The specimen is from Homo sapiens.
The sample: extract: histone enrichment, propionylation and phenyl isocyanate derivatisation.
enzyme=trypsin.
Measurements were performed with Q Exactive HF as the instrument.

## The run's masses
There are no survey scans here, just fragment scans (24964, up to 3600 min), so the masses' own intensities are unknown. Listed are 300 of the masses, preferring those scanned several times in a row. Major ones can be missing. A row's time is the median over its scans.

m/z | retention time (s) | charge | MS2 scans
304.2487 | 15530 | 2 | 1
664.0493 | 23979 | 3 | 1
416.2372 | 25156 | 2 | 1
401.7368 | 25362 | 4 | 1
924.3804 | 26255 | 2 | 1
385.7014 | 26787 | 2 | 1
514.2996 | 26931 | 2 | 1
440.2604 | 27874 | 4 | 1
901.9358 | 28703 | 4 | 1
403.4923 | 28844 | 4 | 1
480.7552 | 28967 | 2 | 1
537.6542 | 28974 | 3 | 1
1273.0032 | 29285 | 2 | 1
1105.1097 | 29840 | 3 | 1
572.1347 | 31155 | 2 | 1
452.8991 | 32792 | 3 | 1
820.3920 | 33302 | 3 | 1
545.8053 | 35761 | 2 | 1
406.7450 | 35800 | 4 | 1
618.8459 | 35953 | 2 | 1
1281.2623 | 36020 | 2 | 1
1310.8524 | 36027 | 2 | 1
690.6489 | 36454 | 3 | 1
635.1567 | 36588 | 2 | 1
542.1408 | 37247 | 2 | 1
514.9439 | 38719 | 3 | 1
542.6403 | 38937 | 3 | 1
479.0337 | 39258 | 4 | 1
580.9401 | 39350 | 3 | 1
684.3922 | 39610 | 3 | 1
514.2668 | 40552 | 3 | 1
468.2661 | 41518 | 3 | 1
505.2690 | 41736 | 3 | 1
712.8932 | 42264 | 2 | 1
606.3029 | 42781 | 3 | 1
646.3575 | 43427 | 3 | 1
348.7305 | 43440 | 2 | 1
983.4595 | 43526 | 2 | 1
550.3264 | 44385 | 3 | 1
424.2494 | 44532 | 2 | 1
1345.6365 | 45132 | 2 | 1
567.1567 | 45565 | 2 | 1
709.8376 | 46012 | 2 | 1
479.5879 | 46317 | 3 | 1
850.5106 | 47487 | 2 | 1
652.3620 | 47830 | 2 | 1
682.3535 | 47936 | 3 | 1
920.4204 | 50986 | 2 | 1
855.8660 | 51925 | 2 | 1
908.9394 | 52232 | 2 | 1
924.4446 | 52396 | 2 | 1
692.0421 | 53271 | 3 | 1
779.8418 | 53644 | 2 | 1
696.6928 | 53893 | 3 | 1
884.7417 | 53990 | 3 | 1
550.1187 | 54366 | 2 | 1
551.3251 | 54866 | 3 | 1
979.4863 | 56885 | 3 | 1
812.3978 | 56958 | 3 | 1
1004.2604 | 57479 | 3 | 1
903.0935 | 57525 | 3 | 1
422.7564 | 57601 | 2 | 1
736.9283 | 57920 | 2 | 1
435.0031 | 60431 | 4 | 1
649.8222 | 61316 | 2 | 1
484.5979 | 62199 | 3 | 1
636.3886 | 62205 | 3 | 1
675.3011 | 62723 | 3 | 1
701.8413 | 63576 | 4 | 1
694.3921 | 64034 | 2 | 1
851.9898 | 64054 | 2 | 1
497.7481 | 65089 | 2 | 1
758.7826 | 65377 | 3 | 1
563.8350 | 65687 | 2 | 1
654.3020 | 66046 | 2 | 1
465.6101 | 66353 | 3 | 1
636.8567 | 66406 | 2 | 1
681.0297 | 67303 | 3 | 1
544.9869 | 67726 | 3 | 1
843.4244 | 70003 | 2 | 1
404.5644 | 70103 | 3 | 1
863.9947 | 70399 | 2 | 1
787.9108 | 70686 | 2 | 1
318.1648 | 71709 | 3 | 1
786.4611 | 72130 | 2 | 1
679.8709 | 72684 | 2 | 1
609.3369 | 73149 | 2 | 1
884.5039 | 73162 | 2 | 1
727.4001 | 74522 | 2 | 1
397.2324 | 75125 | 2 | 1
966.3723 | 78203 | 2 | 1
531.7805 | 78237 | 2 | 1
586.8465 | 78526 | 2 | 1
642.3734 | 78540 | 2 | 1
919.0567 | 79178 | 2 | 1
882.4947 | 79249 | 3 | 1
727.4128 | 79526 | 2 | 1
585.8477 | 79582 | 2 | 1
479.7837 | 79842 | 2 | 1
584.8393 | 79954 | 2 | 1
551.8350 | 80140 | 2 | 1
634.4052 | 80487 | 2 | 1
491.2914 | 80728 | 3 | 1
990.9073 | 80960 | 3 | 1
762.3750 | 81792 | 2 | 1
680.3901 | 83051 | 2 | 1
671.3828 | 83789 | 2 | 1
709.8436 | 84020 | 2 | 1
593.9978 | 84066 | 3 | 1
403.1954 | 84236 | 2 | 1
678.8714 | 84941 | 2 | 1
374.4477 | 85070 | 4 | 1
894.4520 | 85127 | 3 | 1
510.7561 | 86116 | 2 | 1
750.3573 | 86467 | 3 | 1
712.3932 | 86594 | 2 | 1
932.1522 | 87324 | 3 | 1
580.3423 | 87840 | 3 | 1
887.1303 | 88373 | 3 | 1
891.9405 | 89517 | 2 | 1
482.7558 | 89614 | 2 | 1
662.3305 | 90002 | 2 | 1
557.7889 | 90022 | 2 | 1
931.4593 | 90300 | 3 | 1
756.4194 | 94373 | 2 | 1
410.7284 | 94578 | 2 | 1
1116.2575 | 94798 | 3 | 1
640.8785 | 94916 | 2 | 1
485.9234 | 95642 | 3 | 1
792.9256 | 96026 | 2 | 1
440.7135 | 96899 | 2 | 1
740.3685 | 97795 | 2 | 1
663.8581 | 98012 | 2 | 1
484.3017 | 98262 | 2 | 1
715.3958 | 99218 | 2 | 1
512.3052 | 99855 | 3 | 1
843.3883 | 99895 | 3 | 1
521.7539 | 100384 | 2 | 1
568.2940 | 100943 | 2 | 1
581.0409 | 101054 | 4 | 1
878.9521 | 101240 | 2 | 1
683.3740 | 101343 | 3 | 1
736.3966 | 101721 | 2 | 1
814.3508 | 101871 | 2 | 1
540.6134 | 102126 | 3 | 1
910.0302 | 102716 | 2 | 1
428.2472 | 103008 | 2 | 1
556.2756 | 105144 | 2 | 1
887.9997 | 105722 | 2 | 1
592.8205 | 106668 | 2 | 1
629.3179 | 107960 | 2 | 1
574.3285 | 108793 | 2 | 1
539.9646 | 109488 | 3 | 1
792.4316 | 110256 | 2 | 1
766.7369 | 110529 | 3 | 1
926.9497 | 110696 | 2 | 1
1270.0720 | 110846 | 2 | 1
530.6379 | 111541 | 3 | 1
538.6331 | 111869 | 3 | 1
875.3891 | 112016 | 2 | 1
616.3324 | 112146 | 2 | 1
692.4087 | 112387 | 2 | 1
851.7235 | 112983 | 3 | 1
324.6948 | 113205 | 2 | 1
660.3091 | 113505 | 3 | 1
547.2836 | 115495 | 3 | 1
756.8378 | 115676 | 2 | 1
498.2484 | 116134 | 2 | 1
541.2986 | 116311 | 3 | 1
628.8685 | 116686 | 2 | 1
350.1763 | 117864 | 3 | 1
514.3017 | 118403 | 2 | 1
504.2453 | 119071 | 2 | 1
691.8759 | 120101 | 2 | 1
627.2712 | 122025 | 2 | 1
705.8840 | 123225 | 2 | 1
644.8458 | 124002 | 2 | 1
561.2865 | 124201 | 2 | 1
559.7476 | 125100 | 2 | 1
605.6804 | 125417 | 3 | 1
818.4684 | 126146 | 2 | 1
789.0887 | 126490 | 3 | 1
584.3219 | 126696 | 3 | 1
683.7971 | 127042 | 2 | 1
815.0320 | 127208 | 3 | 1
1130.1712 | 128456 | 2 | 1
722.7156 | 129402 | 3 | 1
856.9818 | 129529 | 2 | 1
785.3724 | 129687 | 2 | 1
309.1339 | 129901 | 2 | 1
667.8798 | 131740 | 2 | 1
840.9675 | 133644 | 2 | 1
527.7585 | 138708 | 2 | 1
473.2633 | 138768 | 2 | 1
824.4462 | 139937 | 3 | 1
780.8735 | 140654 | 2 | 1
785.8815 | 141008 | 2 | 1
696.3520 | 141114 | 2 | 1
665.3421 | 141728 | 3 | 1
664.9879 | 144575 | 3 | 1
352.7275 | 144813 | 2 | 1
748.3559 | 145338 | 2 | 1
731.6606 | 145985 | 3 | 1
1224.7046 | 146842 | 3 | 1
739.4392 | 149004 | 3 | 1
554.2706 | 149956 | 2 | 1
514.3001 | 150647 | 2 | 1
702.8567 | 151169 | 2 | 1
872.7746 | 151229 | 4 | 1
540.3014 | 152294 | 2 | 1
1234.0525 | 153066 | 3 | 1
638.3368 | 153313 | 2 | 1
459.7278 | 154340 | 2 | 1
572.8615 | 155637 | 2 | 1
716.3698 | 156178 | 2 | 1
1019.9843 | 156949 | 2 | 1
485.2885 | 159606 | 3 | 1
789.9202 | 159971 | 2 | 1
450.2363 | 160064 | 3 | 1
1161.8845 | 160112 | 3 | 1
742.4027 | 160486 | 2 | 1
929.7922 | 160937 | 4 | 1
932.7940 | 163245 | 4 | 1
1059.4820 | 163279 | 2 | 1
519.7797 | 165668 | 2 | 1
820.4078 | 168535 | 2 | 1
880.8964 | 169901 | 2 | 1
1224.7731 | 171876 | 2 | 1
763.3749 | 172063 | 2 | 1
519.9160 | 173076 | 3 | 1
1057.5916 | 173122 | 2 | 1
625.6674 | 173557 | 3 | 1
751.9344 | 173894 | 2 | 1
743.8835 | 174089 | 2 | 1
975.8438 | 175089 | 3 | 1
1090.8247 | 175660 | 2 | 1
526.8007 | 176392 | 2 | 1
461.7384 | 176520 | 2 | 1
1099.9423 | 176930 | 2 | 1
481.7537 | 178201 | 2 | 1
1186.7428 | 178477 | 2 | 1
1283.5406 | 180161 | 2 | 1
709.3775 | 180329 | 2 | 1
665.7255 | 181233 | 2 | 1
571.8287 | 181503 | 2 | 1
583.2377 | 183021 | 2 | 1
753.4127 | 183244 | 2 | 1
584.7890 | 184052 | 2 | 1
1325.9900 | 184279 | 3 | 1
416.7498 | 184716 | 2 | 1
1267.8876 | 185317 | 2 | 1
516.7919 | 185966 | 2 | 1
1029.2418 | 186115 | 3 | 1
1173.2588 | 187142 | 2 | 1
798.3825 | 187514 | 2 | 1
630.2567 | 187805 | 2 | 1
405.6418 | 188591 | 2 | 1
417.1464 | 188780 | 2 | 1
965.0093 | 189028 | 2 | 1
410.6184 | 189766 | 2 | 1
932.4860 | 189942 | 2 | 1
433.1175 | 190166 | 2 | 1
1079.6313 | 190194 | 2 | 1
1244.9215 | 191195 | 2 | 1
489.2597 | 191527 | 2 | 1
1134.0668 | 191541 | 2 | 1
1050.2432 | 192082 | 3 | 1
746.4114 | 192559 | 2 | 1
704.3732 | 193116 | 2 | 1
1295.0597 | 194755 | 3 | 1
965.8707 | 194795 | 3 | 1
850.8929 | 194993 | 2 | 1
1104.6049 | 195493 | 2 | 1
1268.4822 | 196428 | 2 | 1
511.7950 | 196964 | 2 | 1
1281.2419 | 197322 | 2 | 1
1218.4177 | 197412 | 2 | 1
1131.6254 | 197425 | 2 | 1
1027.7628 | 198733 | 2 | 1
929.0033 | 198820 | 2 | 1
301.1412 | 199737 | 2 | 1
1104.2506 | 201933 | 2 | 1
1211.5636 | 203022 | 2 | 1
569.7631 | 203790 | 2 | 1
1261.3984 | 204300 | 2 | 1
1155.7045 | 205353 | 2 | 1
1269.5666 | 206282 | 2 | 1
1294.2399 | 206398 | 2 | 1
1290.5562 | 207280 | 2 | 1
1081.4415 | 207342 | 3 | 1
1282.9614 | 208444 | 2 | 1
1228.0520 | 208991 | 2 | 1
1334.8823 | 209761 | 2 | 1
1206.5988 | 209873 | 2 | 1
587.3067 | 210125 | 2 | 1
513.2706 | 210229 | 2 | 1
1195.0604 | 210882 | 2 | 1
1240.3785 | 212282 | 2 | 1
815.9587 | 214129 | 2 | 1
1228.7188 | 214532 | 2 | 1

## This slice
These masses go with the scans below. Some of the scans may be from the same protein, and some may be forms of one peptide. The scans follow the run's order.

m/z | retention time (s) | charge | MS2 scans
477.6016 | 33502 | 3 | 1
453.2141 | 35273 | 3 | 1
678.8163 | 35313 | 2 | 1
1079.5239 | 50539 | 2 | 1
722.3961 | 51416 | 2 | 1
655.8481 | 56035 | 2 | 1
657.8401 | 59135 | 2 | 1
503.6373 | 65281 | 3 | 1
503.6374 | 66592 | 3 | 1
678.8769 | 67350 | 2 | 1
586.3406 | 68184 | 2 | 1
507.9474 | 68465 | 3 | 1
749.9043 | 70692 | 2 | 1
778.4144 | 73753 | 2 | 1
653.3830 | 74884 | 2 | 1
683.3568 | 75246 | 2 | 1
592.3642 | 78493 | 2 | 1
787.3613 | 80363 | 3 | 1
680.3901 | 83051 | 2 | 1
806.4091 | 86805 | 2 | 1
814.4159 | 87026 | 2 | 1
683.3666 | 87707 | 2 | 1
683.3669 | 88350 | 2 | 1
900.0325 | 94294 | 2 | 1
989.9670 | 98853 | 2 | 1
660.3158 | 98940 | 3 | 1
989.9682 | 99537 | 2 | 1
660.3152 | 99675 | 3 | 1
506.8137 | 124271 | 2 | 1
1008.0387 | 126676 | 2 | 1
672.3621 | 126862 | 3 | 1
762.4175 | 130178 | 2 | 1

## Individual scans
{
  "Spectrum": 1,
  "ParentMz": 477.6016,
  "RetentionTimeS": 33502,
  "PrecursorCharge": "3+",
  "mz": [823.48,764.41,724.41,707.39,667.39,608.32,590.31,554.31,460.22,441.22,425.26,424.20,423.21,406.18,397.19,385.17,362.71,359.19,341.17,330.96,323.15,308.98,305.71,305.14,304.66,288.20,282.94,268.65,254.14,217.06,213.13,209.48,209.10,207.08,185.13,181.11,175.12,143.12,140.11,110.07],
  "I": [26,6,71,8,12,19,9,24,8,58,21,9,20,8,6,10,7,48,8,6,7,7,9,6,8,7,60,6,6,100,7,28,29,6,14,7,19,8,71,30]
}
Fragment assignments: 110.07 imm. H; 175.12 y_1; 181.11 a_2; 209.10 b_2; 213.13 y_3(2+); 268.65 y_4-18(2+); 288.20 y_2; 304.66 b_5(2+); 305.14 b_3-18; 323.15 b_3; 362.71 y_6(2+); 406.18 b_4-18; 424.20 b_4; 425.26 y_3; 554.31 y_4; 590.31 b_5-18; 608.32 b_5; 667.39 y_5; 707.39 b_6; 724.41 y_6; 764.41 b_7; 823.48 y_7
Possible sequences:
1. HANTK[Propionyl]VGLEHLR 0.90
Source protein: Collagen alpha-3(VI) chain (COL6A3, P12111)

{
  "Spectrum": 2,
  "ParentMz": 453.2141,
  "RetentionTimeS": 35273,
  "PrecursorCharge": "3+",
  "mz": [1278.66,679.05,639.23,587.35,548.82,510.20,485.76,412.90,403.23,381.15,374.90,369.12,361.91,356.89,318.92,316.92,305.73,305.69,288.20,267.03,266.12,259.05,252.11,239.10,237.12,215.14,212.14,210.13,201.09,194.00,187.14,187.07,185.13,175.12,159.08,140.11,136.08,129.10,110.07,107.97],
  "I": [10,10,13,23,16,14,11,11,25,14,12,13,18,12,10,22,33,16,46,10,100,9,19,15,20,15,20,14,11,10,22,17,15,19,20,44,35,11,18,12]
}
Fragment assignments: 110.07 imm. H; 175.12 y_1; 252.11 b_2; 288.20 y_2; 381.15 b_3; 403.23 y_3; 510.20 b_4; 587.35 y_4; 639.23 b_5
Possible sequences:
1. NHEEEMK[Propionyl]DLR at M+1 0.90
Source protein: Keratin, type I cytoskeletal 10 (KRT10, P13645) (or a close relative), a common contaminant

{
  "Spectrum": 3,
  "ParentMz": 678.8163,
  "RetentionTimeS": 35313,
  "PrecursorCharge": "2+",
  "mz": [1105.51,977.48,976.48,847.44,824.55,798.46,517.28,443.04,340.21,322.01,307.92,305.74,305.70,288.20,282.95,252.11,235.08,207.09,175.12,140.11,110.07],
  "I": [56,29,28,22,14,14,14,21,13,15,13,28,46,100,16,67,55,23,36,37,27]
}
Fragment assignments: 110.07 imm. H; 175.12 y_1; 235.08 b_2-17; 252.11 b_2; 288.20 y_2; 847.44 y_6; 976.48 y_7; 977.48 y_7 isotope; 1105.51 y_8
Possible sequences:
1. NHEEEMK[Propionyl]DLR 0.85
Source protein: Keratin, type I cytoskeletal 10 (KRT10, P13645) (or a close relative), a common contaminant

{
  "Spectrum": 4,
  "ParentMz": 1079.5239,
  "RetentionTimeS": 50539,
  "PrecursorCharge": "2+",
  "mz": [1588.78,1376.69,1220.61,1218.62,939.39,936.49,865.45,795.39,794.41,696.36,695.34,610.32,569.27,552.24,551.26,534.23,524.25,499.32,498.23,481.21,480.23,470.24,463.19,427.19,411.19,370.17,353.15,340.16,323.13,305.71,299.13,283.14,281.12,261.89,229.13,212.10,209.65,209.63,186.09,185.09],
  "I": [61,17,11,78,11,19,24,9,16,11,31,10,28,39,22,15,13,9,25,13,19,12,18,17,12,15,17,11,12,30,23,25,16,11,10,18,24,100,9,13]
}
Fragment assignments: 185.09 b_2; 186.09 int. NA; 212.10 int. PN; 281.12 b_3-18; 283.14 int. PNA; 299.13 b_3; 340.16 int. PNAG; 353.15 b_4-17; 370.17 b_4; 427.19 b_5; 470.24 a_6; 480.23 b_6-18; 481.21 b_6-17; 498.23 b_6; 551.26 b_7-18; 552.24 b_7-17; 569.27 b_7; 695.34 y_6; 794.41 y_7; 865.45 y_8; 936.49 y_9; 1218.62 y_12; 1376.69 y_14; 1588.78 y_16
Possible sequences:
1. SPNAGAAPDSAPGQAAVASAYQR at M+1 0.99
Source protein: Phenylethanolamine N-methyltransferase (PNMT, P11086)

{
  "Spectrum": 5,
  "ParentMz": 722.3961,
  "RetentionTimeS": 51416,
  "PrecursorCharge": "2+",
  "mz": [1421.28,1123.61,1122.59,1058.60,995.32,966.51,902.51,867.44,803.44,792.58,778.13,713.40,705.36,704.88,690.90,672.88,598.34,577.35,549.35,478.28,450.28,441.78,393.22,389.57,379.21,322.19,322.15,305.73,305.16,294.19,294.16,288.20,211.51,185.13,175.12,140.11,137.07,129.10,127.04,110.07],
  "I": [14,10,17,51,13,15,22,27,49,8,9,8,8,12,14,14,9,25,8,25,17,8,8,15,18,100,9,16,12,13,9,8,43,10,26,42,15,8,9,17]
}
Fragment assignments: 110.07 imm. H; 175.12 y_1; 294.19 a_2; 305.16 b_2-17; 322.15 y_2; 322.19 b_2; 379.21 b_3; 393.22 int. HGVV; 450.28 a_4; 478.28 b_4; 549.35 a_5; 577.35 b_5; 803.44 y_7-64; 867.44 y_7; 902.51 y_8-64; 966.51 y_8; 1058.60 y_10-64; 1122.59 y_10
Possible sequences:
1. K[Propionyl]HGVVPLATYM[Oxidation]R 0.80
2. K[Propionyl]HGVVP[Oxidation]LATYMR 0.05
Same sequence; the site is what is uncertain.
Source protein: Large ribosomal subunit protein eL21 (RPL21, P46778)

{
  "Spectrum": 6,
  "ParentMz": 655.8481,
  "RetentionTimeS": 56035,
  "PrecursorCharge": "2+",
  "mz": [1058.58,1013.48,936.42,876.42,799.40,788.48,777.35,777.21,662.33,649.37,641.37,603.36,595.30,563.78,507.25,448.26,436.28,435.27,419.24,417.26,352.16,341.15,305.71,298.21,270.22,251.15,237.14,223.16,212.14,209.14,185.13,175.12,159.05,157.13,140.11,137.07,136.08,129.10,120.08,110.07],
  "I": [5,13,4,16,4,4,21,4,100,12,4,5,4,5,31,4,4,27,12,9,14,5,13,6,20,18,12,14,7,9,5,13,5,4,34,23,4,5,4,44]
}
Fragment assignments: 110.07 imm. H; 120.08 imm. F; 157.13 a_1; 175.12 y_1; 209.14 int. HV-28; 223.16 int. LH-28; 237.14 int. HV; 251.15 int. LH; 270.22 a_2; 298.21 b_2; 341.15 int. PEN; 352.16 int. HVD; 417.26 b_3-18; 435.27 b_3; 507.25 y_8(2+); 563.78 y_9(2+); 649.37 b_5; 662.33 y_5; 777.35 y_6; 876.42 y_7; 1013.48 y_8
Possible sequences:
1. K[Propionyl]LHVDPENFR 0.85
Source protein: Hemoglobin subunit beta (HBB, P68871) (or a close relative)

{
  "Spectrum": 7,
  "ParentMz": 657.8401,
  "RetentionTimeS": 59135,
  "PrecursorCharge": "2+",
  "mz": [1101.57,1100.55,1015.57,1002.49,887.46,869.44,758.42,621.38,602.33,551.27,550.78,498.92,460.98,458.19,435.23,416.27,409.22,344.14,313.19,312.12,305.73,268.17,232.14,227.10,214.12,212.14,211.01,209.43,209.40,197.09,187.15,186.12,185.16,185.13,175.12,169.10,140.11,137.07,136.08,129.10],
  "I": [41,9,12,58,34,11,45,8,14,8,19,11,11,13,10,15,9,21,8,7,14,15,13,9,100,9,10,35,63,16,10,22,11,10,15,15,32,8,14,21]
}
Fragment assignments: 175.12 y_1; 185.13 int. AL; 186.12 a_2; 197.09 b_2-17; 214.12 b_2; 232.14 y_2; 313.19 b_3; 344.14 int. VDE; 416.27 y_4; 435.23 y_9-18(2+); 458.19 int. NVDE; 551.27 y_11(2+); 602.33 y_6; 758.42 y_8; 869.44 y_9-18; 887.46 y_9; 1002.49 y_10; 1101.57 y_11
Possible sequences:
1. VNVDEVGGEALGR 0.99
Source protein: Hemoglobin subunit beta (HBB, P68871) (or a close relative)

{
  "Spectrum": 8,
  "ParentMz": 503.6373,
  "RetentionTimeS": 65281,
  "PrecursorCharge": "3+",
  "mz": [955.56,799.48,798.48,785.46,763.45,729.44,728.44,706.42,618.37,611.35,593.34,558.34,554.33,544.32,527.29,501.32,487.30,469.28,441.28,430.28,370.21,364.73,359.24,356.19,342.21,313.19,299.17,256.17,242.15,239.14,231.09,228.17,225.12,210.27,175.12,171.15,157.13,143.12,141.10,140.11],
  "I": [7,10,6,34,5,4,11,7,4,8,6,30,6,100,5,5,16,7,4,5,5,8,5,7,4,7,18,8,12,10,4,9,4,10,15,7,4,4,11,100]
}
Fragment assignments: 141.10 b_3-18(2+); 175.12 y_1; 256.17 int. LAA; 364.73 y_6(2+); 370.21 int. LAAN; 527.29 y_5-17; 544.32 y_5; 593.34 b_7-18; 611.35 b_7; 728.44 y_6; 763.45 b_9-18
Possible sequences:
1. GKLGPASAVK[Propionyl]LAANR 0.40
Source protein: Lysine-specific demethylase 2B (KDM2B, Q8NHM5), if the peptide is right

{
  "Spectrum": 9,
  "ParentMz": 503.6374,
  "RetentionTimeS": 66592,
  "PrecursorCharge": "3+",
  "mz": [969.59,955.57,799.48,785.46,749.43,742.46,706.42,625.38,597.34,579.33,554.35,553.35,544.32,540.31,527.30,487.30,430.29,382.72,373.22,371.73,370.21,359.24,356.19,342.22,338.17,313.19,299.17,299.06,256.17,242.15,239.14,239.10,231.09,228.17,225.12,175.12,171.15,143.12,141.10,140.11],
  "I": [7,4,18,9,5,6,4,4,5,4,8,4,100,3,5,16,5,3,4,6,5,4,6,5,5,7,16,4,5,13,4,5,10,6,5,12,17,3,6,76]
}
Fragment assignments: nothing assigned
Possible sequences: none found

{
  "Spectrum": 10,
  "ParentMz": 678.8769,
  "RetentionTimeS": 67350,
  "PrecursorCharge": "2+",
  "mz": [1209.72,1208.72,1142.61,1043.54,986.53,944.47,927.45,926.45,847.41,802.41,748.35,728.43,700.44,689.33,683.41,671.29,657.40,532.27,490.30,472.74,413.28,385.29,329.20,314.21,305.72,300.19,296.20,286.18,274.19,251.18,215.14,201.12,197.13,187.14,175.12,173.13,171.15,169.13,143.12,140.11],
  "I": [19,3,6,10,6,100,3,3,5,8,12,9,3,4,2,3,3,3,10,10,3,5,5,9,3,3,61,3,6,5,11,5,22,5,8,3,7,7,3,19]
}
Fragment assignments: 173.13 int. TV-28; 175.12 y_1; 187.14 a_2; 197.13 b_2-18; 201.12 int. TV; 215.14 b_2; 274.19 y_2; 296.20 b_3-18; 300.19 int. TVV; 314.21 b_3; 413.28 b_4; 472.74 y_8(2+); 532.27 y_4; 671.29 int. PVSEEE; 748.35 y_6; 847.41 y_7; 927.45 y_8-17; 944.47 y_8; 1043.54 y_9; 1142.61 y_10
Possible sequences:
1. LTVVPVSEEEVR 0.99
Source protein: Phenylethanolamine N-methyltransferase (PNMT, P11086)

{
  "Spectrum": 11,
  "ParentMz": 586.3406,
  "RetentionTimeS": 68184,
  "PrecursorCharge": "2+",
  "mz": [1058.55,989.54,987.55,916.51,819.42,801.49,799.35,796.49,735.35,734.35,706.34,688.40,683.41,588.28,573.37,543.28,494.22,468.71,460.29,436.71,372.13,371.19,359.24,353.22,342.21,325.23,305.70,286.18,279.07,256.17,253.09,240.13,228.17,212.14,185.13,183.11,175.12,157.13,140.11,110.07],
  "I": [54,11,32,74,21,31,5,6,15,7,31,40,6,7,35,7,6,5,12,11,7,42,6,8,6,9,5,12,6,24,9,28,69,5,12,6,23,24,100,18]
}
Fragment assignments: 157.13 a_1; 175.12 y_1; 228.17 a_2; 256.17 b_2; 286.18 int. TK[Propionyl]; 342.21 y_2-17; 359.24 y_2; 371.19 b_3; 460.29 y_3; 573.37 y_4; 688.40 y_5; 801.49 y_6; 916.51 y_7; 987.55 y_8
Possible sequences:
1. K[Propionyl]ADIDLTK[Propionyl]R 0.75
2. [Propionyl]-KADIDLTK[Propionyl]R 0.15
Same sequence; the site is what is uncertain.
Source protein: Small ribosomal subunit protein uS13 (RPS18, P62269)

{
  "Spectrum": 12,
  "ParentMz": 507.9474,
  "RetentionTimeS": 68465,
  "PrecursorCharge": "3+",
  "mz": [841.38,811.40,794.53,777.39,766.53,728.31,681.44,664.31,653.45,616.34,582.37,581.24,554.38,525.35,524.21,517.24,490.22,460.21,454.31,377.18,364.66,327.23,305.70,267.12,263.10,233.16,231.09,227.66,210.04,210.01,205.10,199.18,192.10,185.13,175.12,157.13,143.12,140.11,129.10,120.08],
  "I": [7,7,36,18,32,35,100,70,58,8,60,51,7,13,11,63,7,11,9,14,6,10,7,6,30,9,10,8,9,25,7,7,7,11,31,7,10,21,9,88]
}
Fragment assignments: 120.08 imm. F; 175.12 y_1; 205.10 int. FG; 227.66 b_3(2+); 364.66 y_6(2+); 377.18 y_3; 454.31 b_3; 460.21 y_4-64; 517.24 y_5-64; 524.21 y_4; 525.35 b_4; 554.38 a_5; 581.24 y_5; 582.37 b_5; 653.45 a_6; 664.31 y_6-64; 681.44 b_6; 728.31 y_6; 766.53 a_7; 777.39 y_7-64; 794.53 b_7; 841.38 y_7
Possible sequences:
1. RLK[Propionyl]AGVLFGM[Oxidation]SDR 0.90
Source protein: Dopamine beta-hydroxylase (DBH, P09172)

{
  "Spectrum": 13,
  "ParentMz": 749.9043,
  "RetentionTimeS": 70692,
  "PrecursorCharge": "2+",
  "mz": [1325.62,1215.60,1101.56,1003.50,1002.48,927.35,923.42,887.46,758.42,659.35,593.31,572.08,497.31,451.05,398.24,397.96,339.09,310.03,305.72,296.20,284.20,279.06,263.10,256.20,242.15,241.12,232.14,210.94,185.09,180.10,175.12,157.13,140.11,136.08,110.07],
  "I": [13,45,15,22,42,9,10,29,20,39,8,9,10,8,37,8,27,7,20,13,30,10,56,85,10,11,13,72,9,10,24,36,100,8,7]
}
Compared with scan 7, the neutral mass is about 184.13 Da heavier. Recurring here: scan 7's y_1, y_2, y_8, y_9, y_10 and y_11. Shifted by that mass: that scan's b_2 to 398.24 (b_3 here), b_3 to 497.31 (b_4 here).
Fragment assignments: 157.13 a_1; 175.12 y_1; 232.14 y_2; 242.15 int. ALG; 256.20 a_2; 284.20 b_2; 398.24 b_3; 497.31 b_4; 659.35 y_7; 758.42 y_8; 887.46 y_9; 1002.48 y_10; 1101.56 y_11; 1215.60 y_12
Possible sequences:
1. K[Propionyl]VNVDEVGGEALGR 0.85
Source protein: Hemoglobin subunit beta (HBB, P68871) (or a close relative)

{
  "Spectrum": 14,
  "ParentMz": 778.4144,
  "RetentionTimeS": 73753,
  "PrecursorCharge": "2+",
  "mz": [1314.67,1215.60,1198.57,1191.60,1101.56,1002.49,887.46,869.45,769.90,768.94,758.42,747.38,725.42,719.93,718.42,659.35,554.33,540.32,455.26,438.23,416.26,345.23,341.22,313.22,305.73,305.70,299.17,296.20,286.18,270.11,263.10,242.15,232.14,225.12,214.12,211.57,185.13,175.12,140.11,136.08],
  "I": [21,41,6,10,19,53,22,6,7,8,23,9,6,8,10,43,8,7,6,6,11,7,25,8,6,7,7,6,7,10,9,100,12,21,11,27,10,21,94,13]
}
Compared with scan 13, the neutral mass is about 57.02 Da heavier. Shared peaks include that scan's y_1, y_2, y_7, y_8, y_9, y_10, y_11 and y_12. Moved by the same mass: scan 13's b_2 to 341.22 (b_3 here), b_3 to 455.26 (b_4 here), b_4 to 554.33 (b_5 here).
Fragment assignments: 175.12 y_1; 185.13 int. AL; 214.12 int. VN; 225.12 b_2-17; 232.14 y_2; 242.15 b_2; 313.22 a_3; 341.22 b_3; 345.23 y_3; 416.26 y_4; 438.23 b_4-17; 455.26 b_4; 554.33 b_5; 659.35 y_7; 758.42 y_8; 769.90 precursor-17(2+); 869.45 y_9-18; 887.46 y_9; 1002.49 y_10; 1101.56 y_11; 1198.57 y_12-17; 1215.60 y_12; 1314.67 y_13
Possible sequences:
1. GK[Propionyl]VNVDEVGGEALGR 0.90
Source protein: Hemoglobin subunit beta (HBB, P68871) (or a close relative)

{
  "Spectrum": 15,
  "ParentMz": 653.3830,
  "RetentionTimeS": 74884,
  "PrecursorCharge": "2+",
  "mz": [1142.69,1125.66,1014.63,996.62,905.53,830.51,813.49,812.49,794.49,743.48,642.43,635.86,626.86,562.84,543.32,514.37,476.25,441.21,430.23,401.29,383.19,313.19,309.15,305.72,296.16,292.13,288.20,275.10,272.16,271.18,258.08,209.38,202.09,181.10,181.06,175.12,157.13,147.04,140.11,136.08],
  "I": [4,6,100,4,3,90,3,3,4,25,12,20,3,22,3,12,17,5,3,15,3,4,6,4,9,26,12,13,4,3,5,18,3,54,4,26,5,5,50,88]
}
Fragment assignments: 136.08 imm. Y; 175.12 y_1; 271.18 y_2-17; 272.16 int. K[Propionyl]S; 275.10 b_2-17; 288.20 y_2; 292.13 b_2; 313.19 int. QK[Propionyl]; 401.29 y_3; 430.23 int. STQL; 476.25 b_3; 514.37 y_4; 562.84 y_9-18(2+); 642.43 y_5; 743.48 y_6; 812.49 y_7-18; 813.49 y_7-17; 830.51 y_7; 996.62 y_8-18; 1014.63 y_8; 1125.66 y_9-17; 1142.69 y_9
Possible sequences:
1. YQK[Propionyl]STQLLLR 0.90
Source protein: Histone H3.Y (H3Y1, P0DPK2) (or a close relative)

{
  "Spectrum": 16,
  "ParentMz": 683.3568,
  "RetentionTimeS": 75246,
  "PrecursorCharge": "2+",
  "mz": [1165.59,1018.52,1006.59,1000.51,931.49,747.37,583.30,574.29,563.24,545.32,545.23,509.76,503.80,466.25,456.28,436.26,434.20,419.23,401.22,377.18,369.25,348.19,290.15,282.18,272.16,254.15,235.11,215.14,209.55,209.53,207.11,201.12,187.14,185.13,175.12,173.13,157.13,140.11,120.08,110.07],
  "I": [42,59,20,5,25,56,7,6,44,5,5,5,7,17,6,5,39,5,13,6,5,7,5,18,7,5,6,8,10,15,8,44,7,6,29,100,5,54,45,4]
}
Fragment assignments: 120.08 imm. F; 173.13 a_2; 175.12 y_1; 201.12 b_2; 207.11 int. FS-28; 235.11 int. FS; 254.15 int. SK[Propionyl]-18; 272.16 int. SK[Propionyl]; 290.15 y_2; 348.19 b_3; 369.25 int. K[Propionyl]K[Propionyl]; 377.18 y_3; 401.22 int. FSK[Propionyl]-18; 419.23 int. FSK[Propionyl]; 434.20 y_4; 456.28 int. SK[Propionyl]K[Propionyl]; 466.25 y_7(2+); 509.76 y_8(2+); 545.23 y_5-18; 563.24 y_5; 574.29 y_9-18(2+); 583.30 y_9(2+); 747.37 y_6; 931.49 y_7; 1000.51 y_8-18; 1018.52 y_8; 1165.59 y_9
Possible sequences:
1. SIFSK[Propionyl]K[Propionyl]EGSDR 0.90
Source protein: Dermatopontin (DPT, Q07507)

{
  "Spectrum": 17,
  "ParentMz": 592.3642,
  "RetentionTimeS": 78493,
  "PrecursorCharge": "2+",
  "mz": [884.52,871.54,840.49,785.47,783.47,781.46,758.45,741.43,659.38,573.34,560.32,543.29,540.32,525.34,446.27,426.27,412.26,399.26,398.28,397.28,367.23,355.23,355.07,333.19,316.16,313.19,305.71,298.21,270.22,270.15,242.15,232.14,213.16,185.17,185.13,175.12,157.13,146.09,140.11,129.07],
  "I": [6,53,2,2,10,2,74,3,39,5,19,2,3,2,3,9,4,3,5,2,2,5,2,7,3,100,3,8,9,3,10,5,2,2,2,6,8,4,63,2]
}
Fragment assignments: 129.07 b_2; 175.12 y_1; 185.17 int. IV-28; 213.16 int. IV; 232.14 y_2; 242.15 int. GK[Propionyl]; 270.22 int. K[Propionyl]I-28; 298.21 int. K[Propionyl]I; 313.19 b_3; 316.16 y_3-17; 333.19 y_3; 355.23 int. GK[Propionyl]I; 397.28 int. K[Propionyl]IV; 398.28 a_4; 426.27 b_4; 446.27 y_4; 525.34 b_5; 543.29 y_5-17; 560.32 y_5; 659.38 y_6; 741.43 y_7-17; 758.45 y_7; 871.54 y_8
Possible sequences:
1. AGK[Propionyl]IVVNLTGR 0.90
Source protein: Small ribosomal subunit protein uS8 (RPS15A, P62244)

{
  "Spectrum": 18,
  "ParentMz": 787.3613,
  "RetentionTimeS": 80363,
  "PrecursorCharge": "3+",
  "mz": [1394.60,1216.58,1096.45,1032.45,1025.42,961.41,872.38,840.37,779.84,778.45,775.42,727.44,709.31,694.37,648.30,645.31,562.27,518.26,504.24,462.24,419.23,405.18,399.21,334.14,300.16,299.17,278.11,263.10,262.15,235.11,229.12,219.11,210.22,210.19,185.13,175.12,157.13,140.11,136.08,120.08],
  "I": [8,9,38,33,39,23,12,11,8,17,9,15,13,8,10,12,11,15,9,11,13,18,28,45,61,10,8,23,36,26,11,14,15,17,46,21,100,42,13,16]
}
Fragment assignments: 120.08 imm. F; 136.08 imm. Y; 157.13 a_2; 175.12 y_1; 185.13 b_2; 219.11 int. FA; 229.12 int. LD; 235.11 int. DF-28; 262.15 y_2; 263.10 int. DF; 278.11 int. YN; 299.17 int. NK[Propionyl]; 300.16 b_3; 334.14 int. DFA; 399.21 y_3; 462.24 int. YNK[Propionyl]; 518.26 b_5; 562.27 y_4; 645.31 y_5-64; 709.31 y_5; 840.37 y_14-64(2+); 872.38 y_14(2+); 961.41 y_8-64; 1025.42 y_8; 1032.45 y_9-64; 1096.45 y_9; 1216.58 y_10-64; 1394.60 y_11
Possible sequences:
1. ALDFAVGEYNK[Propionyl]ASNDM[Oxidation]YHSR 0.85
Source protein: Cystatin-C (CST3, P01034)

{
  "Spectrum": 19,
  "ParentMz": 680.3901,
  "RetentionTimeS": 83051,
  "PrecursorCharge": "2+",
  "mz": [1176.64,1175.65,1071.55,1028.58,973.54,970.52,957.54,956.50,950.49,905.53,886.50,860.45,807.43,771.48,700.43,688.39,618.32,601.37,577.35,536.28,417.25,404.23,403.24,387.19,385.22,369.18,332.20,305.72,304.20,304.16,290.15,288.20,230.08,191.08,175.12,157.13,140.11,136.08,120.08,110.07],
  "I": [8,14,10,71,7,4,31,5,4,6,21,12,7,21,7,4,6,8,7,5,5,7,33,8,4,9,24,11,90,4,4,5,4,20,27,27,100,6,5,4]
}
Fragment assignments: 120.08 imm. F; 157.13 a_1; 175.12 y_1; 290.15 int. FAA; 304.16 y_2; 304.20 a_2; 332.20 b_2; 385.22 b_3-18; 403.24 b_3; 417.25 y_3; 601.37 y_4; 700.43 y_5; 771.48 y_6; 886.50 y_7; 957.54 y_8; 1028.58 y_9; 1175.65 y_10
Possible sequences:
1. K[Propionyl]FAADAVK[Propionyl]LER 0.85
Source protein: Transaldolase (TALDO1, P37837)

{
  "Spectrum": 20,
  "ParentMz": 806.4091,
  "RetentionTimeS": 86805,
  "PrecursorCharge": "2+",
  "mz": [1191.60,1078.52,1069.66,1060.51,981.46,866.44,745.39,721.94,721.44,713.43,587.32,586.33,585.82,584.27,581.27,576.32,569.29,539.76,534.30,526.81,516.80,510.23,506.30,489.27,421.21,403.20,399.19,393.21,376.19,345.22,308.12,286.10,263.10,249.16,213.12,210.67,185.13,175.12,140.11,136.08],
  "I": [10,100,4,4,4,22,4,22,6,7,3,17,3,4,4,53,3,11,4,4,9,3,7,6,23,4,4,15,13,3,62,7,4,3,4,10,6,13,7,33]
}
Fragment assignments: 136.08 imm. Y; 175.12 y_1; 308.12 b_3; 393.21 a_4; 403.20 b_4-18; 421.21 b_4; 506.30 a_5; 510.23 y_4; 534.30 b_5; 539.76 y_9(2+); 569.29 int. PDTK[Propionyl]A; 581.27 y_5; 866.44 y_7; 981.46 y_8; 1060.51 y_9-18; 1078.52 y_9; 1191.60 y_10
Possible sequences:
1. SGYLLPDTK[Propionyl]AYGDR 0.90
Source protein: Endoplasmin (HSP90B1, P14625)

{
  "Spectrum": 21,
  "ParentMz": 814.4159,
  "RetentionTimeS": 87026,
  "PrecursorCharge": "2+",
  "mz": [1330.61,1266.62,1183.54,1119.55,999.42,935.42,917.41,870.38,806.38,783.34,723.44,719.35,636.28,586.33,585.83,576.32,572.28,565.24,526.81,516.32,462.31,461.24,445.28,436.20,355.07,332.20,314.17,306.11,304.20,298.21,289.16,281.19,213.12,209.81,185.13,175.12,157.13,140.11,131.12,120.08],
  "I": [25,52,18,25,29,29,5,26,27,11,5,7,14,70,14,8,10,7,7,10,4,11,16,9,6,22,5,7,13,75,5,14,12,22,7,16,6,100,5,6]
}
Fragment assignments: 120.08 imm. F; 175.12 y_1; 281.19 b_2-17; 289.16 y_2; 298.21 b_2; 436.20 y_3; 445.28 b_3; 461.24 int. FK[Propionyl]E; 516.32 int. K[Propionyl]FK[Propionyl]; 565.24 y_4; 636.28 y_5; 719.35 y_6-64; 806.38 y_7-64; 870.38 y_7; 935.42 y_8-64; 999.42 y_8; 1119.55 y_9-64; 1183.54 y_9; 1266.62 y_10-64; 1330.61 y_10
Possible sequences:
1. IK[Propionyl]FK[Propionyl]ESFAEM[Oxidation]NR 0.90
Source protein: Cytochrome c oxidase subunit 4 isoform 1, mitochondrial (COX4I1, P13073)

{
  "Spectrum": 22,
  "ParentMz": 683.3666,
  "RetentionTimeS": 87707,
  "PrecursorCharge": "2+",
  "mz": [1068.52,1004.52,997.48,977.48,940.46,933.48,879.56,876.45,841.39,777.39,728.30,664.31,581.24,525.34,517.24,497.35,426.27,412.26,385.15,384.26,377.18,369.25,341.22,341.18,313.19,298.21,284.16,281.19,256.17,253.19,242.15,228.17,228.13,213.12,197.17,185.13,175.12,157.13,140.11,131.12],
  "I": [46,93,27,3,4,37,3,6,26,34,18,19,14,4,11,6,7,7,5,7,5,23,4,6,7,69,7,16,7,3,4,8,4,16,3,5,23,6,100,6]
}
Compared with scan 12, this peptide measures about 156.10 Da lighter. The peaks in common include scan 12's y_1, y_3, y_5, y_6 and y_7. Shifted by that mass: scan 12's b_3 to 298.21 (b_2 here), b_4 to 369.25 (b_3 here), b_5 to 426.27 (b_4 here), b_6 to 525.34 (b_5 here).
Fragment assignments: 175.12 y_1; 228.13 int. AGV; 228.17 int. K[Propionyl]A-28; 256.17 int. K[Propionyl]A; 281.19 b_2-17; 298.21 b_2; 313.19 int. K[Propionyl]AG; 341.22 int. AGVL; 369.25 b_3; 377.18 y_3; 412.26 int. K[Propionyl]AGV; 426.27 b_4; 497.35 a_5; 517.24 y_5-64; 525.34 b_5; 581.24 y_5; 664.31 y_6-64; 728.30 y_6; 777.39 y_7-64; 841.39 y_7; 876.45 y_8-64; 933.48 y_9-64; 940.46 y_8; 997.48 y_9; 1004.52 y_10-64; 1068.52 y_10
Possible sequences:
1. LK[Propionyl]AGVLFGM[Oxidation]SDR 0.90
Source protein: Dopamine beta-hydroxylase (DBH, P09172)

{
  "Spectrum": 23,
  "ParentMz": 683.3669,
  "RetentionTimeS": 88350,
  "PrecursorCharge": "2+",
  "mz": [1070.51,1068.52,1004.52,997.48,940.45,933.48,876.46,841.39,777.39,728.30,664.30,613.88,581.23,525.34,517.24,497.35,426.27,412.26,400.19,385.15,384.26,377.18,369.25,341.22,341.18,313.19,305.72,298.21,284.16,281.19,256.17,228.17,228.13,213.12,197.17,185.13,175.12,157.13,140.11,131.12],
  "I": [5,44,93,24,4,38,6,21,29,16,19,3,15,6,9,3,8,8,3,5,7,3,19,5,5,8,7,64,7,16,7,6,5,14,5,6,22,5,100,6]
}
The same precursor as scan 22, but 11 min later. Recurring here: scan 22's y_1, y_3, y_5, y_6, y_7, y_8, y_9 and y_10.
Fragment assignments: 175.12 y_1; 228.13 int. AGV; 281.19 b_2-17; 298.21 b_2; 313.19 int. K[Propionyl]AG; 341.22 int. AGVL; 369.25 b_3; 377.18 y_3; 412.26 int. K[Propionyl]AGV; 426.27 b_4; 497.35 a_5; 517.24 y_5-64; 525.34 b_5; 581.23 y_5; 664.30 y_6-64; 728.30 y_6; 777.39 y_7-64; 841.39 y_7; 876.46 y_8-64; 933.48 y_9-64; 940.45 y_8; 997.48 y_9; 1004.52 y_10-64; 1068.52 y_10
Possible sequences:
1. LK[Propionyl]AGVLFGM[Oxidation]SDR 0.90
Source protein: Dopamine beta-hydroxylase (DBH, P09172)

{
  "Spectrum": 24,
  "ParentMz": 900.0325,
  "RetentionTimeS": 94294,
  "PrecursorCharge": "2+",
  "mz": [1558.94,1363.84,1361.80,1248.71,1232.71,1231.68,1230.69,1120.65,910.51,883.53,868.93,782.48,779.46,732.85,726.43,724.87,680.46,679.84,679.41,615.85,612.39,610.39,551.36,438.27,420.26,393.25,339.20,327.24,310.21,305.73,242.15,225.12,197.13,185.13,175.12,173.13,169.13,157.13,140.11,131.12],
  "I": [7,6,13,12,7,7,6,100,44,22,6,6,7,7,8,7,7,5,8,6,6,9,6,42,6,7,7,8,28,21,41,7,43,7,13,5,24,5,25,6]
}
Fragment assignments: 169.13 int. PV-28; 175.12 y_1; 197.13 int. PV; 225.12 b_2-17; 242.15 b_2; 310.21 int. PVL; 339.20 b_3; 420.26 b_4-18; 438.27 b_4; 551.36 b_5; 615.85 y_12-18(2+); 679.41 b_6; 726.43 y_7; 779.46 y_15(2+); 910.51 y_9; 1120.65 y_11; 1230.69 y_12-18; 1231.68 y_12-17; 1248.71 y_12; 1361.80 y_13
Possible sequences:
1. LQPVLQPLPSPGVGGK[Propionyl]R 0.85
Source protein: Collagen alpha-3(VI) chain (COL6A3, P12111)

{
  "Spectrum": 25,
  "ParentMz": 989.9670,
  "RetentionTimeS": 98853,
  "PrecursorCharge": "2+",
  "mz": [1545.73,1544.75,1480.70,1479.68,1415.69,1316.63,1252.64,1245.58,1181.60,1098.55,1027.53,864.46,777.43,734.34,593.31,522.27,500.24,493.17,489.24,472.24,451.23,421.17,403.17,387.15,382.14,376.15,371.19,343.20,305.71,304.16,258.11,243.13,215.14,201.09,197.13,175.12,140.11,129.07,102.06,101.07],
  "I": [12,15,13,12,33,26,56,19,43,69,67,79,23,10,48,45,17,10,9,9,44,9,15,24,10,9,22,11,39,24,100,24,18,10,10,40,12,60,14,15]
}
Fragment assignments: 101.07 a_2; 102.06 imm. E; 129.07 b_2; 175.12 y_1; 201.09 int. AE; 215.14 int. EI-28; 243.13 int. EI; 258.11 b_3; 304.16 y_2; 343.20 a_4; 371.19 b_4; 382.14 int. YAM[Oxidation]; 451.23 y_3; 472.24 a_5; 500.24 b_5; 522.27 y_4; 593.31 y_5; 734.34 b_7; 777.43 y_6; 864.46 y_7; 1027.53 y_8; 1098.55 y_9; 1181.60 y_10-64; 1245.58 y_10; 1252.64 y_11-64; 1316.63 y_11; 1415.69 y_12-64; 1479.68 y_12; 1480.70 y_12 isotope; 1544.75 y_13-64
Possible sequences:
1. GAEIEYAM[Oxidation]AYSK[Propionyl]AAFER 0.90
Source protein: Myeloid-derived growth factor (MYDGF, Q969H8)

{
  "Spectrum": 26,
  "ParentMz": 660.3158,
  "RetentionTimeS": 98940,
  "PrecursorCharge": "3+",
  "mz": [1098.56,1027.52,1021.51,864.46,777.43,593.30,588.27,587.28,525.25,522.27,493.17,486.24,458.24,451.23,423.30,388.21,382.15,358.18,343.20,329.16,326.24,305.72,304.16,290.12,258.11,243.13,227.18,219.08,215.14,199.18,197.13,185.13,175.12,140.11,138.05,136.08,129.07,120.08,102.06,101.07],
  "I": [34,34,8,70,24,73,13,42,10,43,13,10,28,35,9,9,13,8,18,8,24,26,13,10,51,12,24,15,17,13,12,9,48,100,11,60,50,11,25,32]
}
Same neutral mass as scan 25, in a different charge state. The peaks in common include that scan's y_2, y_3, y_4, y_5, y_6, y_7, y_8 and y_9.
Fragment assignments: 101.07 a_2; 102.06 imm. E; 120.08 imm. F; 129.07 b_2; 136.08 imm. Y; 175.12 y_1; 215.14 int. EI-28; 219.08 int. AM[Oxidation]; 243.13 int. EI; 258.11 b_3; 290.12 int. AM[Oxidation]A; 304.16 y_2; 343.20 int. SK[Propionyl]A; 382.15 int. YAM[Oxidation]; 451.23 y_3; 522.27 y_4; 593.30 y_5; 777.43 y_6; 864.46 y_7; 1027.52 y_8; 1098.56 y_9
Possible sequences:
1. GAEIEYAM[Oxidation]AYSK[Propionyl]AAFER 0.90
Source protein: Myeloid-derived growth factor (MYDGF, Q969H8)

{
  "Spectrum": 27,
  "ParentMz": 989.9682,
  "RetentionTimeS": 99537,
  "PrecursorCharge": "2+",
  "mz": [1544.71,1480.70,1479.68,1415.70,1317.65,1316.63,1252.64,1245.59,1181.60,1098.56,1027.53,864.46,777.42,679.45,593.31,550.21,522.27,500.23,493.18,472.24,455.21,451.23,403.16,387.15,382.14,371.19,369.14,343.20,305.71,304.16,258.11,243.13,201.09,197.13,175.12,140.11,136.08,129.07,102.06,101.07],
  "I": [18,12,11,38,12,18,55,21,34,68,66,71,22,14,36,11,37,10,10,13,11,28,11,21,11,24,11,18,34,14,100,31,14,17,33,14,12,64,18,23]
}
The same precursor as scan 25, but 11 min later. Shared peaks include scan 25's y_5, y_6, y_7, y_8, y_9, y_10, y_11 and y_12.
Fragment assignments: 101.07 a_2; 102.06 imm. E; 129.07 b_2; 136.08 imm. Y; 175.12 y_1; 201.09 int. AE; 243.13 int. EI; 258.11 b_3; 304.16 y_2; 343.20 a_4; 371.19 b_4; 382.14 int. YAM[Oxidation]; 451.23 y_3; 472.24 a_5; 500.23 b_5; 522.27 y_4; 593.31 y_5; 777.42 y_6; 864.46 y_7; 1027.53 y_8; 1098.56 y_9; 1181.60 y_10-64; 1245.59 y_10; 1252.64 y_11-64; 1316.63 y_11; 1415.70 y_12-64; 1479.68 y_12
Possible sequences:
1. GAEIEYAM[Oxidation]AYSK[Propionyl]AAFER 0.90
Source protein: Myeloid-derived growth factor (MYDGF, Q969H8)

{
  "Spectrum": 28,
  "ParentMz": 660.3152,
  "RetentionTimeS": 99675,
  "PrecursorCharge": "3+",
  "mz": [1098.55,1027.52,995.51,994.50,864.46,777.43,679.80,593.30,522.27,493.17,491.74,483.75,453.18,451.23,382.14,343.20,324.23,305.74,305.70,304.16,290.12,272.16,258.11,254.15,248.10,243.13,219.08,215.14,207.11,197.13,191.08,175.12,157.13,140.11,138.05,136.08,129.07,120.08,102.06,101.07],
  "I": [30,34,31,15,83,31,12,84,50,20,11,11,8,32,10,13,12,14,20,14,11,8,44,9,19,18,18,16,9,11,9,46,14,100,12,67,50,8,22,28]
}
The same precursor as scan 26, but 12 min later. Recurring here: scan 26's y_2, y_3, y_4, y_5, y_6, y_7, y_8 and y_9.
Fragment assignments: 101.07 a_2; 102.06 imm. E; 120.08 imm. F; 129.07 b_2; 136.08 imm. Y; 175.12 y_1; 191.08 int. AM[Oxidation]-28; 215.14 int. EI-28; 219.08 int. AM[Oxidation]; 243.13 int. EI; 254.15 int. SK[Propionyl]-18; 258.11 b_3; 272.16 int. SK[Propionyl]; 290.12 int. AM[Oxidation]A; 304.16 y_2; 343.20 int. SK[Propionyl]A; 382.14 int. YAM[Oxidation]; 451.23 y_3; 453.18 int. YAM[Oxidation]A; 522.27 y_4; 593.30 y_5; 777.43 y_6; 864.46 y_7; 1027.52 y_8; 1098.55 y_9
Possible sequences:
1. GAEIEYAM[Oxidation]AYSK[Propionyl]AAFER 0.90
Source protein: Myeloid-derived growth factor (MYDGF, Q969H8)

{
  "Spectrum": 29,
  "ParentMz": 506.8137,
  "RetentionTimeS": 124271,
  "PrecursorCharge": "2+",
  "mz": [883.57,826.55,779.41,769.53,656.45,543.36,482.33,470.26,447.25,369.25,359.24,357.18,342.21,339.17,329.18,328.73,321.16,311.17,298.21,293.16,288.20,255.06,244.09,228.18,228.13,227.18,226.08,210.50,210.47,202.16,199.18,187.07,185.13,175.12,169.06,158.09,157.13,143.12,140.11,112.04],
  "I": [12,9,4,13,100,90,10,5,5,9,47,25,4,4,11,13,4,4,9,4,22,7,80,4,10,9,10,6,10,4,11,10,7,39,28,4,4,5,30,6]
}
Fragment assignments: 157.13 int. LA-28; 158.09 y_1-17; 175.12 y_1; 185.13 int. LA; 199.18 int. LL-28; 226.08 b_2-18; 227.18 int. LL; 228.13 int. NL; 244.09 b_2; 298.21 int. LK[Propionyl]; 328.73 y_5(2+); 329.18 a_3; 339.17 b_3-18; 342.21 y_2-17; 357.18 b_3; 359.24 y_2; 482.33 int. ALLK[Propionyl]; 656.45 y_5; 769.53 y_6; 883.57 y_7
Possible sequences:
1. ENLALLK[Propionyl]R 0.55
2. ENLLALK[Propionyl]R 0.35
The order of two neighbouring residues is in doubt.
Source protein: Cilia- and flagella-associated protein 97 (CFAP97, Q9P2B7), if the peptide is right

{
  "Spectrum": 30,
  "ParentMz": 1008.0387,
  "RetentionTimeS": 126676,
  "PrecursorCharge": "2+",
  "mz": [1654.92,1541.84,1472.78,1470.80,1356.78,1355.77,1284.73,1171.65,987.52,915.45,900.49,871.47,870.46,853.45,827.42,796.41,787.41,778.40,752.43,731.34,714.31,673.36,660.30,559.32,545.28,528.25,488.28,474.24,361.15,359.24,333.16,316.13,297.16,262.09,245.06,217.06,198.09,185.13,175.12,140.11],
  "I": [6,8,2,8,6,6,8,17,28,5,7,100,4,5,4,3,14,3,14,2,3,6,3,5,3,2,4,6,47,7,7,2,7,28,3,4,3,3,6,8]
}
Fragment assignments: 175.12 y_1; 185.13 int. LA; 198.09 b_2-64; 245.06 b_2-17; 262.09 b_2; 297.16 b_3-64; 333.16 a_3; 359.24 y_2; 361.15 b_3; 474.24 b_4; 488.28 y_3; 528.25 b_5-17; 545.28 b_5; 559.32 y_4; 660.30 b_6; 673.36 y_5; 714.31 b_7-17; 731.34 b_7; 787.41 y_6; 900.49 y_7; 987.52 y_8; 1171.65 y_9; 1284.73 y_10; 1355.77 y_11; 1356.78 y_11 isotope; 1470.80 y_12; 1541.84 y_13; 1654.92 y_14
Possible sequences:
1. M[Oxidation]NVLADALK[Propionyl]SINNAEK[Propionyl]R 0.90
Source protein: Small ribosomal subunit protein uS8 (RPS15A, P62244)

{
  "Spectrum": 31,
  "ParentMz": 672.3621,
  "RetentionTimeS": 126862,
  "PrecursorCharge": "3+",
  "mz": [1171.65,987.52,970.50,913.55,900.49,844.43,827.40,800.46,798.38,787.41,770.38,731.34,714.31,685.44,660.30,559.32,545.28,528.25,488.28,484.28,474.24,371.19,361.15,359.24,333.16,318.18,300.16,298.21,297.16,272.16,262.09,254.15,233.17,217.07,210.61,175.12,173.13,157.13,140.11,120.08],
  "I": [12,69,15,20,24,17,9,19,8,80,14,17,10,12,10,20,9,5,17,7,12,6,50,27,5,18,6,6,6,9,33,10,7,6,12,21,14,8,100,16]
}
Same neutral mass as scan 30, in a different charge state, but 3 min later. The peaks in common include scan 30's y_1, y_2, y_3, y_4, y_6, y_7, y_8 and y_9.
Fragment assignments: 175.12 y_1; 254.15 int. K[Propionyl]S-18; 262.09 b_2; 272.16 int. K[Propionyl]S; 297.16 b_3-64; 298.21 int. LK[Propionyl]; 333.16 a_3; 359.24 y_2; 361.15 b_3; 371.19 int. LADA; 474.24 b_4; 484.28 int. DALK[Propionyl]; 488.28 y_3; 528.25 b_5-17; 545.28 b_5; 559.32 y_4; 660.30 b_6; 714.31 b_7-17; 731.34 b_7; 770.38 y_6-17; 787.41 y_6; 827.40 b_8-17; 844.43 b_8; 900.49 y_7; 970.50 y_8-17; 987.52 y_8; 1171.65 y_9
Possible sequences:
1. M[Oxidation]NVLADALK[Propionyl]SINNAEK[Propionyl]R 0.90
Source protein: Small ribosomal subunit protein uS8 (RPS15A, P62244)

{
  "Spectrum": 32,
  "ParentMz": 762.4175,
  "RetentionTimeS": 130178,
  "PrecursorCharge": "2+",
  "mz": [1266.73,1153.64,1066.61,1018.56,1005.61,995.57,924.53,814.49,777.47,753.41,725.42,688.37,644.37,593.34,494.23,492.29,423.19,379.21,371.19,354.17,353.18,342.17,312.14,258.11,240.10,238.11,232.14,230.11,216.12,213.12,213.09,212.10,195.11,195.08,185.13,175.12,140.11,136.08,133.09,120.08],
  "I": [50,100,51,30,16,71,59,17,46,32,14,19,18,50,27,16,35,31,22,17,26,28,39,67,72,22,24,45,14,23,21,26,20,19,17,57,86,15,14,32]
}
Fragment assignments: 120.08 imm. F; 175.12 y_1; 230.11 a_2; 232.14 y_2; 240.10 b_2-18; 258.11 b_2; 353.18 b_3-18; 354.17 b_3-17; 371.19 b_3; 379.21 y_3; 492.29 y_4; 593.34 y_5; 753.41 precursor-18(2+); 777.47 y_6; 924.53 y_7; 995.57 y_8; 1066.61 y_9; 1153.64 y_10; 1266.73 y_11
Possible sequences:
1. QEISAAFK[Propionyl]TLFGR 0.90
Source protein: Annexin A5 (ANXA5, P08758)

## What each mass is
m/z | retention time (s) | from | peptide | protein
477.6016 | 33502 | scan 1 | HANTK[Propionyl]VGLEHLR | COL6A3
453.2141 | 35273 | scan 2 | NHEEEMK[Propionyl]DLR at M+1 | KRT10 (or a close relative), a contaminant
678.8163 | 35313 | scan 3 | NHEEEMK[Propionyl]DLR | KRT10 (or a close relative), a contaminant
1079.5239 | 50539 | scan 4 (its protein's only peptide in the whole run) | SPNAGAAPDSAPGQAAVASAYQR at M+1 | PNMT (rests on one peptide)
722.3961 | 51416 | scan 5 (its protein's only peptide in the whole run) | K[Propionyl]HGVVPLATYM[Oxidation]R (site uncertain) | RPL21 (rests on one peptide)
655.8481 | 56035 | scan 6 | K[Propionyl]LHVDPENFR | HBB (or a close relative)
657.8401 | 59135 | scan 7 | VNVDEVGGEALGR | HBB (or a close relative)
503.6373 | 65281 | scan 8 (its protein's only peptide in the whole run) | GKLGPASAVK[Propionyl]LAANR (only a guess) | KDM2B, if the peptide is right (rests on one peptide)
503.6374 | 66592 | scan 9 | no label | -
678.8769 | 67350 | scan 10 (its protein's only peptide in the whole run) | LTVVPVSEEEVR | PNMT (rests on one peptide)
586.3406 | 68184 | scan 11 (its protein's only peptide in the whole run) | K[Propionyl]ADIDLTK[Propionyl]R (site uncertain) | RPS18 (rests on one peptide)
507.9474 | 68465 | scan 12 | RLK[Propionyl]AGVLFGM[Oxidation]SDR | DBH
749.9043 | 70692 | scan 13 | K[Propionyl]VNVDEVGGEALGR | HBB (or a close relative)
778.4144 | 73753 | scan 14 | GK[Propionyl]VNVDEVGGEALGR | HBB (or a close relative)
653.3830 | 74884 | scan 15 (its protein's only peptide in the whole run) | YQK[Propionyl]STQLLLR | H3Y1 (or a close relative) (rests on one peptide)
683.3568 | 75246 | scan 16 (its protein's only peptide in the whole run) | SIFSK[Propionyl]K[Propionyl]EGSDR | DPT (rests on one peptide)
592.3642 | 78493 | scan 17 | AGK[Propionyl]IVVNLTGR | RPS15A
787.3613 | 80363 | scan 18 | ALDFAVGEYNK[Propionyl]ASNDM[Oxidation]YHSR | CST3
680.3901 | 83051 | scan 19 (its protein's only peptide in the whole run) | K[Propionyl]FAADAVK[Propionyl]LER | TALDO1 (rests on one peptide)
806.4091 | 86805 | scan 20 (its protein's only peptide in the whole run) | SGYLLPDTK[Propionyl]AYGDR | HSP90B1 (rests on one peptide)
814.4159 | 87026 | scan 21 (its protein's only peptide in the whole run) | IK[Propionyl]FK[Propionyl]ESFAEM[Oxidation]NR | COX4I1 (rests on one peptide)
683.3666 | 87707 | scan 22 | LK[Propionyl]AGVLFGM[Oxidation]SDR | DBH
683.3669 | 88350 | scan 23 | LK[Propionyl]AGVLFGM[Oxidation]SDR | DBH
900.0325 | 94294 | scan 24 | LQPVLQPLPSPGVGGK[Propionyl]R | COL6A3
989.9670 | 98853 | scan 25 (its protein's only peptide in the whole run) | GAEIEYAM[Oxidation]AYSK[Propionyl]AAFER | MYDGF (rests on one peptide)
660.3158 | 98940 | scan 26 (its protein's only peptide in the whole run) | GAEIEYAM[Oxidation]AYSK[Propionyl]AAFER | MYDGF (rests on one peptide)
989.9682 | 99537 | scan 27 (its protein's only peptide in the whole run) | GAEIEYAM[Oxidation]AYSK[Propionyl]AAFER | MYDGF (rests on one peptide)
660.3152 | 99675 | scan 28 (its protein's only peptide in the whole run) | GAEIEYAM[Oxidation]AYSK[Propionyl]AAFER | MYDGF (rests on one peptide)
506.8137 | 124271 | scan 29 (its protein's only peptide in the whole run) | ENLALLK[Propionyl]R (uncertain) | CFAP97, if the peptide is right (rests on one peptide)
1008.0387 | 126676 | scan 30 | M[Oxidation]NVLADALK[Propionyl]SINNAEK[Propionyl]R | RPS15A
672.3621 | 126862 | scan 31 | M[Oxidation]NVLADALK[Propionyl]SINNAEK[Propionyl]R | RPS15A
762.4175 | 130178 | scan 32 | QEISAAFK[Propionyl]TLFGR | ANXA5

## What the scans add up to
- Scans 1 and 24: 2 peptides of Collagen alpha-3(VI) chain (COL6A3, P12111). These scans cover residues 1216-1232 and 1716-1727 of its 3177 residues.
- Scans 4 and 10: 2 peptides of Phenylethanolamine N-methyltransferase (PNMT, P11086). These scans cover residues 7-29 and 229-240 of its 282 residues.
- Scans 6, 7, 13 and 14: 4 peptides of Hemoglobin subunit beta (HBB, P68871). These scans cover residues 17-31 and 96-105 of its 147 residues. 1 of the peptides could also come from a close relative.
- Scans 12, 22 and 23: 2 peptides of Dopamine beta-hydroxylase (DBH, P09172). These scans cover residues 80-92 of its 617 residues.
- Scans 17, 30 and 31: 2 peptides of Small ribosomal subunit protein uS8 (RPS15A, P62244). These scans cover residues 4-20 and 58-68 of its 130 residues.